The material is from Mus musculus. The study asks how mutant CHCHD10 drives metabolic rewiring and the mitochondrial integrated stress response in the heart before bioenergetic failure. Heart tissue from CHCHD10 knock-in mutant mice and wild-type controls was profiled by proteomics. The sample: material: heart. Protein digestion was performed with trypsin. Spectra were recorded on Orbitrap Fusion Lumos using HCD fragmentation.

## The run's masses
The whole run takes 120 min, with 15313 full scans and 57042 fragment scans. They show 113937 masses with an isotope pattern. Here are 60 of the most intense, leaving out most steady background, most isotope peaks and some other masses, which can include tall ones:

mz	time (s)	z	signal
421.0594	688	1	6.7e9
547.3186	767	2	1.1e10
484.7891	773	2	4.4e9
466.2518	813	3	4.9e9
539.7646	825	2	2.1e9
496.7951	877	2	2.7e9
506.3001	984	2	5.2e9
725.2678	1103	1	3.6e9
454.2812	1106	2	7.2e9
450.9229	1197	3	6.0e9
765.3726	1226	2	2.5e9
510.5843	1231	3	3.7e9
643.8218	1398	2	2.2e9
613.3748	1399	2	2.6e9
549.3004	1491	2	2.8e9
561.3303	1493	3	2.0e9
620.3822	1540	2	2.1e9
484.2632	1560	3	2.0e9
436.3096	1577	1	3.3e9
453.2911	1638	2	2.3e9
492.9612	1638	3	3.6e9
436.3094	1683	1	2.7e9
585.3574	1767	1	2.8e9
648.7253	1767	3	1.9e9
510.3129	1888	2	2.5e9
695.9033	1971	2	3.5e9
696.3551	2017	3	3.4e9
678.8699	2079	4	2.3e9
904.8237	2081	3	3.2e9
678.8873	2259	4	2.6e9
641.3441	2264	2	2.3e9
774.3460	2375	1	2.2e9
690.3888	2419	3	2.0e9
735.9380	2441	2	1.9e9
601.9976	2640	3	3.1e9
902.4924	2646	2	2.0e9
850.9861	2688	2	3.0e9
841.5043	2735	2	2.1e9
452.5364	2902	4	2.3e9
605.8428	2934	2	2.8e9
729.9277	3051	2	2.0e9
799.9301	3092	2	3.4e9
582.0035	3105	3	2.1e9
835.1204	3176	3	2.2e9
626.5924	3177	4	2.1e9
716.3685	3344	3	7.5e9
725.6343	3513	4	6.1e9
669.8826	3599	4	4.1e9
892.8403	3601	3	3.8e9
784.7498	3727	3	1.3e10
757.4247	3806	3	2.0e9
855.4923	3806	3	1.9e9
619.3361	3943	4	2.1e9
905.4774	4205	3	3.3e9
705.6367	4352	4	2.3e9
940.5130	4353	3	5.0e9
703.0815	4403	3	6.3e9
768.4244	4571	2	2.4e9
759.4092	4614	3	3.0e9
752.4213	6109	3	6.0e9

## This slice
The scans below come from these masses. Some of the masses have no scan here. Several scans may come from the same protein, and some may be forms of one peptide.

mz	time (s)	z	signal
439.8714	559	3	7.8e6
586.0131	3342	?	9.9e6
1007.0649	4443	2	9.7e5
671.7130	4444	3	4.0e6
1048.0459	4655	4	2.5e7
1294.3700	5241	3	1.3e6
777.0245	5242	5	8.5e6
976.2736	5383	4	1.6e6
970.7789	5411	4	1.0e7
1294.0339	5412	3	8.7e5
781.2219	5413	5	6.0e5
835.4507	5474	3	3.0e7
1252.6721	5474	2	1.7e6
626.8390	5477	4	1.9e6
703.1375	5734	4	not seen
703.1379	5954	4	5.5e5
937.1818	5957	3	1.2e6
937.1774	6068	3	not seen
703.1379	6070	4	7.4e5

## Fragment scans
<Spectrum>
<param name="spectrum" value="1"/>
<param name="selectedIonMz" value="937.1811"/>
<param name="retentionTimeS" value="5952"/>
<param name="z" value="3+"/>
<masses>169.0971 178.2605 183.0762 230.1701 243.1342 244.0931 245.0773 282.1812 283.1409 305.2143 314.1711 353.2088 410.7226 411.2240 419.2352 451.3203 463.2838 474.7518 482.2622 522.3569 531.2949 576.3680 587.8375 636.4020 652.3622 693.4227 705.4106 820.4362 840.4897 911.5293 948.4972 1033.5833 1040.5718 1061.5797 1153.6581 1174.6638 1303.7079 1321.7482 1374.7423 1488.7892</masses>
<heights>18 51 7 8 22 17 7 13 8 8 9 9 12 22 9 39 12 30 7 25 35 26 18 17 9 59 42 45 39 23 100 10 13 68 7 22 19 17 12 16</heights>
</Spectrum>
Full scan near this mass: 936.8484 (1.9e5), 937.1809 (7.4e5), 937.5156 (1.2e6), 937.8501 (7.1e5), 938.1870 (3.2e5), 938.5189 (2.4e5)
Fragment annotation:
- 169.10: int. PA
- 243.13: int. LE
- 244.09: int. DQ
- 245.08: int. ED
- 282.18: int. PAL
- 283.14: int. ANP
- 305.21: intact tag
- 314.17: int. IQ(deam)A
- 411.22: int. PALE
- 451.32: y(1)
- 463.28: b(2)
- 482.26: int. PALEA
- 522.36: y(2)
- 576.37: b(3)
- 636.40: y(3)
- 693.42: y(4)
- 705.41: b(4)
- 820.44: b(5)
- 840.49: y(5)
- 911.53: y(6)
- 948.50: b(6)
- 1033.58: a(7)
- 1040.57: y(7)
- 1061.58: b(7)
- 1153.66: y(8)
- 1174.66: b(8)
- 1303.71: b(9)
- 1321.75: y(10)
- 1374.74: b(10)
- 1488.79: b(11)
Shortlist:
1) (tmtpro)-GTLEDQIIQ(deam)ANPALEAFGNAK(tmtpro): very strong
From: Myosin-6 (Myh6, Q02566) (or a close relative)

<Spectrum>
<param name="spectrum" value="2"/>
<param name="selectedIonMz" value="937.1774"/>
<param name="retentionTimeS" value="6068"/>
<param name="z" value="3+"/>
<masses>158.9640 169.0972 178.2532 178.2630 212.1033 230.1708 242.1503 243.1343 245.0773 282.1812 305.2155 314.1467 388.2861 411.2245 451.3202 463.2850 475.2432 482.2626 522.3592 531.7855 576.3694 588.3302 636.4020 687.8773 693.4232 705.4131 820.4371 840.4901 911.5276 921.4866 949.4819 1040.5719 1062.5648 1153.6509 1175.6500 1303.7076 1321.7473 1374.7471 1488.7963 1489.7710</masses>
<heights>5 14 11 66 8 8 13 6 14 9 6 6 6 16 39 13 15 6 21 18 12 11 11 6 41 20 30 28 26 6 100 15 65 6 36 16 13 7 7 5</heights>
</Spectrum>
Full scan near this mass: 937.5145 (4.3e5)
The same precursor as scan 1, but 2 min later. A modification may sit on another residue here, which would move the fragments between the two sites. Shared peaks include that scan's y(2), y(3), y(4), y(5), y(6), y(7), y(8) and y(10).
Fragment annotation:
- 169.10: int. PA
- 212.10: int. NP
- 242.15: int. IQ
- 243.13: int. LE
- 245.08: int. ED
- 282.18: int. PAL
- 305.22: intact tag
- 314.15: int. QAN
- 411.22: int. PALE
- 451.32: y(1)
- 463.29: b(2)
- 482.26: int. PALEA
- 522.36: y(2)
- 576.37: b(3)
- 636.40: y(3)
- 693.42: y(4)
- 705.41: b(4)
- 820.44: b(5)
- 840.49: y(5)
- 911.53: y(6)
- 921.49: a(6)
- 949.48: b(6)
- 1040.57: y(7)
- 1062.56: b(7)
- 1153.65: y(8)
- 1175.65: b(8)
- 1303.71: b(9)
- 1321.75: y(10)
- 1374.75: b(10)
- 1488.80: b(11)
Shortlist:
1) (tmtpro)-GTLEDQ(deam)IIQANPALEAFGNAK(tmtpro): very strong
From: Myosin-6 (Myh6, Q02566) (or a close relative)

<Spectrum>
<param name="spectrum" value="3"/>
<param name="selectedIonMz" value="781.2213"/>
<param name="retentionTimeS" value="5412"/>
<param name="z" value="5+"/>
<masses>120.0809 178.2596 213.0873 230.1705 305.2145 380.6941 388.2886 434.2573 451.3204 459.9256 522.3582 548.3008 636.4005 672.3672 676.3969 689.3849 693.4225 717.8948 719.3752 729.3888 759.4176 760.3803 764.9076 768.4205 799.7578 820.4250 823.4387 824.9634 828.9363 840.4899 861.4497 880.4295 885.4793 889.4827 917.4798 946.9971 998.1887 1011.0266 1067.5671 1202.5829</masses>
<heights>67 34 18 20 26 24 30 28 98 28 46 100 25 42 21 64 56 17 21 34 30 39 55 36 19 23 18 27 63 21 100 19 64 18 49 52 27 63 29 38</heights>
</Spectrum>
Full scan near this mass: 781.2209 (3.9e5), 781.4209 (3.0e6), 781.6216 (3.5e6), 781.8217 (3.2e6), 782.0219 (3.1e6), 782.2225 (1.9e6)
Fragment annotation:
- 120.08: F immonium
- 305.21: intact tag
- 434.26: b(1)
- 451.32: y(1)
- 522.36: y(2)
- 548.30: b(2)
- 636.40: y(3)
- 672.37: y(10)^2
- 676.40: y(4)-NH3
- 693.42: y(4)
- 729.39: y(11)^2
- 759.42: b(9)-NH3^2
- 764.91: y(12)^2
- 820.43: y(13)-NH3^2
- 828.94: y(13)^2
- 840.49: y(5)
- 885.48: y(14)^2
Shortlist:
1) (tmtpro)-ENPNANK(tmtpro)GTLEDQIIQANPALEAFGNAK(tmtpro), carrying a sodium ion in place of a proton (+21.982 Da) at an undetermined site: weak
From: Myosin-6 (Myh6, Q02566), if the peptide is right

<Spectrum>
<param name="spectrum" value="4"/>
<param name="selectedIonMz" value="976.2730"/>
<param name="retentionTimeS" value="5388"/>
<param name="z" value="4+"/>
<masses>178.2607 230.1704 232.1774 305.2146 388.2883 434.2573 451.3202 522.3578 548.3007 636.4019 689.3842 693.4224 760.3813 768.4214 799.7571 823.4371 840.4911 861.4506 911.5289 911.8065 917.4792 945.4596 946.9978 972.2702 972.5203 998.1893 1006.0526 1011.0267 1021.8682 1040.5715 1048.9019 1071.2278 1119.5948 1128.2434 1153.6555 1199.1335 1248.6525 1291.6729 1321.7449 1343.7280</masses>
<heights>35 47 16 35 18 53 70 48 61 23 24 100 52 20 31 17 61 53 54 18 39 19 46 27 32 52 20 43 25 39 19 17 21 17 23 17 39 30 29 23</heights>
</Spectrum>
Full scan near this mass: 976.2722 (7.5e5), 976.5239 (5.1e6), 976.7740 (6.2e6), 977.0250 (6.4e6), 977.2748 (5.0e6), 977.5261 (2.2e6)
Fragment annotation: -
Shortlist: no peptide assigned

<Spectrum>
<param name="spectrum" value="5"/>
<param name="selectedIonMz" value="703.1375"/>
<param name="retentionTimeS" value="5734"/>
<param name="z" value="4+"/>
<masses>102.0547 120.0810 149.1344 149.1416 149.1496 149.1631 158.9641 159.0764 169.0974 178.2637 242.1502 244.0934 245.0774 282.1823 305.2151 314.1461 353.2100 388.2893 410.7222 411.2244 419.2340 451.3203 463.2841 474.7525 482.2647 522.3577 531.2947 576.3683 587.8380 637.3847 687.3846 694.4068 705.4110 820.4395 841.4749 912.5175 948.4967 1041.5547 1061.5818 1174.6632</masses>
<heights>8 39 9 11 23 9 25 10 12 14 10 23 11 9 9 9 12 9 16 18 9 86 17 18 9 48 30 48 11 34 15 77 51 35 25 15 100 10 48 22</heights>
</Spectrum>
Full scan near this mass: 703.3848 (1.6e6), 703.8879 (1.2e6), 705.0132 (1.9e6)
The same neutral mass as scan 1, at another charge, but 4 min earlier. A modification may sit on another residue here, which would move the fragments between the two sites. The peaks in common include scan 1's b(3), b(4), b(5), b(6), b(7), b(8), y(1) and y(2).
Fragment annotation:
- 102.05: E immonium
- 120.08: F immonium
- 169.10: int. PA
- 242.15: int. QI
- 244.09: int. DQ
- 245.08: int. ED
- 282.18: int. PAL
- 305.22: intact tag
- 314.15: int. QAN
- 411.22: int. PALE
- 451.32: y(1)
- 463.28: b(2)
- 482.26: int. PALEA
- 522.36: y(2)
- 576.37: b(3)
- 637.38: y(3)
- 694.41: y(4)
- 705.41: b(4)
- 820.44: b(5)
- 841.47: y(5)
- 912.52: y(6)
- 948.50: b(6)
- 1041.55: y(7)
- 1061.58: b(7)
- 1174.66: b(8)
Shortlist:
1) (tmtpro)-GTLEDQIIQANPALEAFGN(deam)AK(tmtpro): very strong
From: Myosin-6 (Myh6, Q02566) (or a close relative)

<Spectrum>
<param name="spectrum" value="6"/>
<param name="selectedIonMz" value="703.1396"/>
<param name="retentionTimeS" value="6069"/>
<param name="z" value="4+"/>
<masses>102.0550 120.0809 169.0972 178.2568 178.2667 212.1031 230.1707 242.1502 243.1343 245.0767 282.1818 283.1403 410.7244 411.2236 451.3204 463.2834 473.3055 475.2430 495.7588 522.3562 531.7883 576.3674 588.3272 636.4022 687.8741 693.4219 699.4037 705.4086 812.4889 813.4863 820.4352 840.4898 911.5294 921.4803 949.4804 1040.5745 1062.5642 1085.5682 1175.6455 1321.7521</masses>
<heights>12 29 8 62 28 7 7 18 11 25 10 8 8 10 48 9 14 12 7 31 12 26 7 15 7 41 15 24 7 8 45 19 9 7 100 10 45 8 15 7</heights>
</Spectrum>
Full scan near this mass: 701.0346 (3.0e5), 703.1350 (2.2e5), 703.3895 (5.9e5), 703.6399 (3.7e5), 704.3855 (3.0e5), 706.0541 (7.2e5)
The same neutral mass as scan 1, at another charge, but 2 min later. A modification may sit on another residue here, which would move the fragments between the two sites. Shared peaks include scan 1's y(1), y(2), y(3), y(4), y(5), y(6), y(7) and y(10).
Fragment annotation:
- 102.06: E immonium
- 120.08: F immonium
- 169.10: int. PA
- 212.10: int. NP
- 242.15: int. IQ
- 243.13: int. LE
- 245.08: int. ED
- 282.18: int. PAL
- 283.14: int. ANP
- 411.22: int. PALE
- 451.32: y(1)
- 463.28: b(2)
- 522.36: y(2)
- 576.37: b(3)
- 636.40: y(3)
- 693.42: y(4)
- 705.41: b(4)
- 820.44: b(5)
- 840.49: y(5)
- 911.53: y(6)
- 921.48: a(6)
- 949.48: b(6)
- 1040.57: y(7)
- 1062.56: b(7)
- 1175.65: b(8)
- 1321.75: y(10)
Shortlist:
1) (tmtpro)-GTLEDQ(deam)IIQANPALEAFGNAK(tmtpro): very strong
From: Myosin-6 (Myh6, Q02566) (or a close relative)

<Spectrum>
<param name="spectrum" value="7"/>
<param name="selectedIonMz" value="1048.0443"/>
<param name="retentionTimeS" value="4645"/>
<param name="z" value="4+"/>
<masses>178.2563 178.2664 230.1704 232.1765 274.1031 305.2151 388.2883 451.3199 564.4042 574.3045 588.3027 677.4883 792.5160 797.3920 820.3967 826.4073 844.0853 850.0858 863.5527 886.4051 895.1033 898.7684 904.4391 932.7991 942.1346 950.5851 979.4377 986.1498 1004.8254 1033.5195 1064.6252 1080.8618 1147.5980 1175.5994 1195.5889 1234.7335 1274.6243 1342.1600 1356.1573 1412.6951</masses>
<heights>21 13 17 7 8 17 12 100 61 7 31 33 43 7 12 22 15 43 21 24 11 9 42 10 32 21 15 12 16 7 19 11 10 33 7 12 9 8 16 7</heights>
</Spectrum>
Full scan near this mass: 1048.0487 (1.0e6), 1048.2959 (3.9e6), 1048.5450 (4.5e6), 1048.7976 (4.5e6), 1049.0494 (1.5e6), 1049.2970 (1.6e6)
Fragment annotation:
- 274.10: int. SAD
- 305.22: intact tag
- 451.32: y(1)
- 564.40: y(2)
- 588.30: b(7)^2
- 677.49: y(3)
- 792.52: y(4)
- 797.39: b(16)^3
- 826.41: b(17)^3
- 850.09: b(18)^3
- 863.55: y(5)
- 886.41: b(13)^2
- 904.44: b(19)^3
- 942.13: b(20)^3
- 950.59: y(6)
- 979.44: b(15)^2
- 1004.83: b(22)^3
- 1064.63: y(7)
- 1147.60: a(7)
- 1175.60: b(7)
- 1195.59: b(16)^2
- 1234.73: y(9)
- 1274.62: b(18)^2
- 1356.16: b(19)^2
- 1412.70: b(20)^2
Shortlist:
1) (tmtpro)-QREEQAEPD(-h2o)GTEDADK(tmtpro)SAYLMGLNSADLLK(tmtpro): very weak
2) (tmtpro)-QREEQAEPDGTED(-h2o)ADK(tmtpro)SAYLMGLNSADLLK(tmtpro): very weak
3) (tmtpro)-QREEQAEPDGTE(-h2o)DADK(tmtpro)SAYLMGLNSADLLK(tmtpro): very weak
4) (tmtpro)-QREEQAEPDGT(-h2o)EDADK(tmtpro)SAYLMGLNSADLLK(tmtpro): very weak
The fragments leave the site open.
From: Myosin-6 (Myh6, Q02566)

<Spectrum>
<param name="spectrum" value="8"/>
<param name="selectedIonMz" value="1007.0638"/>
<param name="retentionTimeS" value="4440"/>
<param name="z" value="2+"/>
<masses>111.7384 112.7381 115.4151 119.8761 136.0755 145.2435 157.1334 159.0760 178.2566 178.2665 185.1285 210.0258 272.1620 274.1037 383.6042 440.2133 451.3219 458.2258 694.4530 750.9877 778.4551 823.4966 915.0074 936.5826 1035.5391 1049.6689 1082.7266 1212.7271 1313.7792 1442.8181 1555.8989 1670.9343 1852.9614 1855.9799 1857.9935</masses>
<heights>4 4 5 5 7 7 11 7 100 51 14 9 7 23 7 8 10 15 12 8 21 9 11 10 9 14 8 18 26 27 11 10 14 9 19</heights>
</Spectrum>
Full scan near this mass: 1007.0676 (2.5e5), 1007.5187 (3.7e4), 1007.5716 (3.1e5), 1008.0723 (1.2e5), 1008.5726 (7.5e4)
Fragment annotation:
- 136.08: Y immonium
- 157.13: a(2)
- 159.08: int. AS
- 185.13: b(2)
- 272.16: b(3)
- 274.10: int. SAD
- 440.21: b(5)-H2O
- 458.23: b(5)
- 694.45: y(3)
- 778.46: y(10)^2
- 823.50: y(4)
- 915.01: y(13)^2
- 936.58: y(5)
- 1049.67: y(6)
- 1212.73: y(7)
- 1313.78: y(8)
- 1442.82: y(9)
- 1555.90: y(10)
- 1670.93: y(11)
Shortlist:
1) LASADIETYLLEK(tmtpro)SR: very strong
From: Myosin-6 (Myh6, Q02566) (or a close relative)

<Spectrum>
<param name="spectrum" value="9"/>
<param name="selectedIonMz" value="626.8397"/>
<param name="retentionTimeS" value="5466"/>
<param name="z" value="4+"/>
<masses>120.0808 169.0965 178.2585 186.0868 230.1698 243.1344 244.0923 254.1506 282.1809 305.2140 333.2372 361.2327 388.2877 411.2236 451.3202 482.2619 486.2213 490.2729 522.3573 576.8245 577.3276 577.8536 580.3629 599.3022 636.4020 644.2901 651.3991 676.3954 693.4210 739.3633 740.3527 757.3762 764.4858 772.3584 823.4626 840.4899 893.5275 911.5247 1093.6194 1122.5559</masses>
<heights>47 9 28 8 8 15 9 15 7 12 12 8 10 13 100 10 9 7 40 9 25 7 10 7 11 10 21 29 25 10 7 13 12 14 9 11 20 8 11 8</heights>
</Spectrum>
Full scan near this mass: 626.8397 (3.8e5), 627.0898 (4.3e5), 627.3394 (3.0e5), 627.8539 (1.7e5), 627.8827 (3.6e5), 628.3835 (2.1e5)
Relative to scan 2, the neutral mass is about 305.18 Da lighter. The peaks in common include that scan's y(1), y(2), y(3), y(4), y(5) and y(6). Moved by the same mass: that scan's b(6) to 644.29, b(7) to 757.38.
Fragment annotation:
- 120.08: F immonium
- 169.10: int. PA
- 186.09: int. AN
- 243.13: int. LE
- 244.09: int. DQ
- 254.15: b(3)-H2O
- 282.18: int. PAL
- 305.21: intact tag
- 411.22: int. PALE
- 451.32: y(1)
- 482.26: int. PALEA
- 486.22: int. LEDQ
- 522.36: y(2)
- 577.33: y(8)^2
- 636.40: y(3)
- 644.29: b(6)
- 676.40: y(4)-NH3
- 693.42: y(4)
- 739.36: b(7)-H2O
- 740.35: b(7)-NH3
- 757.38: b(7)
- 823.46: y(5)-NH3
- 840.49: y(5)
- 911.52: y(6)
Shortlist:
1) GTLEDQIIQANPALEAFGNAK(tmtpro): strong
From: Myosin-6 (Myh6, Q02566) (or a close relative)

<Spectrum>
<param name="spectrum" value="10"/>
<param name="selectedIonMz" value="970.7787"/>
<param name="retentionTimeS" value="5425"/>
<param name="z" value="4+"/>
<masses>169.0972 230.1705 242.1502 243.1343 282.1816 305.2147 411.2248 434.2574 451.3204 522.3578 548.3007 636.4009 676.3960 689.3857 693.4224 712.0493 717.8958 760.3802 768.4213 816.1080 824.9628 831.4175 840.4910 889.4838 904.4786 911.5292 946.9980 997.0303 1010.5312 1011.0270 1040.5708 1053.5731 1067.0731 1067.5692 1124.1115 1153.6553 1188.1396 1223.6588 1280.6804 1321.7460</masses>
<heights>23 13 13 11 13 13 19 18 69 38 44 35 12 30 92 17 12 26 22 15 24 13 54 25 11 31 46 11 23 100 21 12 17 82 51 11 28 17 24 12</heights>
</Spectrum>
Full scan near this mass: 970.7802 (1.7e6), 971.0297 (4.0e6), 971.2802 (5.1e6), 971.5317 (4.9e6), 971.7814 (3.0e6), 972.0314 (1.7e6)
Compared with scan 9, this peptide measures about 1375.76 Da heavier. Shared peaks include scan 9's y(1), y(2), y(3), y(4), y(5) and y(6).
Fragment annotation:
- 169.10: int. PA
- 242.15: int. QI
- 243.13: int. LE
- 282.18: int. PAL
- 305.21: intact tag
- 411.22: int. PALE
- 434.26: b(1)
- 451.32: y(1)
- 522.36: y(2)
- 548.30: b(2)
- 636.40: y(3)
- 676.40: y(4)-NH3
- 693.42: y(4)
- 840.49: y(5)
- 911.53: y(6)
- 1010.53: b(13)^2
- 1040.57: y(7)
- 1067.07: b(14)^2
- 1153.66: y(8)
- 1321.75: y(10)
Shortlist:
1) (tmtpro)-ENPNANK(tmtpro)GTLEDQIIQANPALEAFGNAK(tmtpro): strong
From: Myosin-6 (Myh6, Q02566)

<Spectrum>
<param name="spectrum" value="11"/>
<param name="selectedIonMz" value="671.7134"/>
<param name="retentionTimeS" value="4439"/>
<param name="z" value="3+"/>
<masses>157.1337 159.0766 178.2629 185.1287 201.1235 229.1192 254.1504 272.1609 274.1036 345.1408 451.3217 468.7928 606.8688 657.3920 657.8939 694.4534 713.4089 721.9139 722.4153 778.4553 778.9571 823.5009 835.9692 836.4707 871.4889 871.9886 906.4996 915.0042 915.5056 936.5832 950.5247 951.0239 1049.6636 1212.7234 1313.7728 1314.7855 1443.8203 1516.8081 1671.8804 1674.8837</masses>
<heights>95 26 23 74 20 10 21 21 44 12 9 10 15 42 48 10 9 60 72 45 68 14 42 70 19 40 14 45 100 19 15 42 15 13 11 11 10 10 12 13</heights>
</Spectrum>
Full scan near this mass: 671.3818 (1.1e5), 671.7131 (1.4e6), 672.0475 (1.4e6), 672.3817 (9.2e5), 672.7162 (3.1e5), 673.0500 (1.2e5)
Same neutral mass as scan 8, at another charge and at about the same time. Shared peaks include scan 8's y(3), y(4), y(5), y(6), y(7), y(8), y(10)^2 and y(13)^2.
Fragment annotation:
- 157.13: a(2)
- 159.08: int. AS
- 185.13: b(2)
- 201.12: int. DI-CO
- 229.12: int. DI
- 254.15: b(3)-H2O
- 272.16: b(3)
- 274.10: int. SAD
- 345.14: int. ASAD
- 468.79: y(5)^2
- 606.87: y(7)^2
- 657.39: y(8)^2
- 657.89: y(8)^2 13C
- 694.45: y(3)
- 721.91: y(9)^2
- 722.42: y(9)^2 13C
- 778.46: y(10)^2
- 778.96: y(10)^2 13C
- 823.50: y(4)
- 835.97: y(11)^2
- 836.47: y(11)^2 13C
- 871.49: y(12)^2
- 915.00: y(13)^2
- 936.58: y(5)
- 950.52: y(14)^2
- 1049.66: y(6)
- 1212.72: y(7)
- 1313.77: y(8)
- 1314.79: y(8) 13C
Shortlist:
1) LASADIETYLLEK(tmtpro)SR: very strong
From: Myosin-6 (Myh6, Q02566) (or a close relative)

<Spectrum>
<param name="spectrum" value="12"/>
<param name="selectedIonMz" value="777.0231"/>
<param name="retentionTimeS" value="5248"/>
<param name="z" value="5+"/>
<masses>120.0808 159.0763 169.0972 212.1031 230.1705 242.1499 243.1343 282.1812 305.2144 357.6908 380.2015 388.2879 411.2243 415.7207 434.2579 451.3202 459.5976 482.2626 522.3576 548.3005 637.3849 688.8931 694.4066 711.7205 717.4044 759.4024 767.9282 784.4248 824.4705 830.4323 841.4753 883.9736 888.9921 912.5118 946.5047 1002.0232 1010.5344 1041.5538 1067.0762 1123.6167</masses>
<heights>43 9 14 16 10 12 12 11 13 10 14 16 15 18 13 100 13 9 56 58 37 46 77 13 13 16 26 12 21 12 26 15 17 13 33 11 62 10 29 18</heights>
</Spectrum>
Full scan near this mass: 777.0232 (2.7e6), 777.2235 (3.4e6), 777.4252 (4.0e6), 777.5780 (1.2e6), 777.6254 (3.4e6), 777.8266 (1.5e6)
Against scan 10, this peptide measures about 0.99 Da heavier. Recurring here: that scan's b(1), b(2), b(13)^2, b(14)^2, y(1) and y(2). Moved by the same mass: scan 10's y(3) to 637.38, y(4) to 694.41, y(5) to 841.48, y(6) to 912.51, y(7) to 1041.55.
Fragment annotation:
- 120.08: F immonium
- 159.08: int. GT
- 169.10: int. PA
- 212.10: int. NP
- 242.15: int. QI
- 243.13: int. LE
- 282.18: int. PAL
- 305.21: intact tag
- 411.22: int. PALE
- 434.26: b(1)
- 451.32: y(1)
- 482.26: int. PALEA
- 522.36: y(2)
- 548.30: b(2)
- 637.38: y(3)
- 688.89: b(7)^2
- 694.41: y(4)
- 717.40: b(8)^2
- 759.40: b(4)
- 767.93: b(9)^2
- 824.47: b(10)^2
- 830.43: b(5)
- 841.48: y(5)
- 888.99: b(11)^2
- 912.51: y(6)
- 946.50: b(12)^2
- 1002.02: b(13)-NH3^2
- 1010.53: b(13)^2
- 1041.55: y(7)
- 1067.08: b(14)^2
- 1123.62: b(15)^2
Shortlist:
1) (tmtpro)-ENPNANK(tmtpro)GTLEDQIIQANPALEAFGN(deam)AK(tmtpro): very strong
From: Myosin-6 (Myh6, Q02566)

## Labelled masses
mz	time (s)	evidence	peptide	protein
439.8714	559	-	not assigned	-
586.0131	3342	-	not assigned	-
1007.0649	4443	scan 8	LASADIETYLLEK(tmtpro)SR	Myh6 (or a close relative)
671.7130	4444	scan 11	LASADIETYLLEK(tmtpro)SR	Myh6 (or a close relative)
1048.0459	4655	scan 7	(tmtpro)-QREEQAEPD(-h2o)GTEDADK(tmtpro)SAYLMGLNSADLLK(tmtpro) (site uncertain)	Myh6
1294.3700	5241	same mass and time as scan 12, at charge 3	(tmtpro)-ENPNANK(tmtpro)GTLEDQIIQANPALEAFGN(deam)AK(tmtpro)	Myh6
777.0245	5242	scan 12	(tmtpro)-ENPNANK(tmtpro)GTLEDQIIQANPALEAFGN(deam)AK(tmtpro)	Myh6
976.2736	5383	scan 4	not assigned	-
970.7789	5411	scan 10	(tmtpro)-ENPNANK(tmtpro)GTLEDQIIQANPALEAFGNAK(tmtpro)	Myh6
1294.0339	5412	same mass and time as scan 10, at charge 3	(tmtpro)-ENPNANK(tmtpro)GTLEDQIIQANPALEAFGNAK(tmtpro)	Myh6
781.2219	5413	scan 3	(tmtpro)-ENPNANK(tmtpro)GTLEDQIIQANPALEAFGNAK(tmtpro) with a sodium ion in place of a proton (+21.982 Da); the site is not settled (only a guess)	Myh6, if the peptide is right
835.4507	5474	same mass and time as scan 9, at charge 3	GTLEDQIIQANPALEAFGNAK(tmtpro)	Myh6 (or a close relative)
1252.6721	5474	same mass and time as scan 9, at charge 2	GTLEDQIIQANPALEAFGNAK(tmtpro)	Myh6 (or a close relative)
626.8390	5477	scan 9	GTLEDQIIQANPALEAFGNAK(tmtpro)	Myh6 (or a close relative)
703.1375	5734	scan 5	(tmtpro)-GTLEDQIIQANPALEAFGN(deam)AK(tmtpro)	Myh6 (or a close relative)
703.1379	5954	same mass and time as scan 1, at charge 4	(tmtpro)-GTLEDQIIQ(deam)ANPALEAFGNAK(tmtpro)	Myh6 (or a close relative)
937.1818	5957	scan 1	(tmtpro)-GTLEDQIIQ(deam)ANPALEAFGNAK(tmtpro)	Myh6 (or a close relative)
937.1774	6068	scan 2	(tmtpro)-GTLEDQ(deam)IIQANPALEAFGNAK(tmtpro)	Myh6 (or a close relative)
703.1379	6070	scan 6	(tmtpro)-GTLEDQ(deam)IIQANPALEAFGNAK(tmtpro)	Myh6 (or a close relative)

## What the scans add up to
- Scans 1, 2, 5, 6, 7, 8, 9, 10, 11 and 12: 4 peptides of Myosin-6 (Myh6, Q02566). These scans cover residues 208-235, 259-273 and 369-398 of its 1938 residues. 2 of the peptides could also come from a close relative. Scan 3 may belong here too.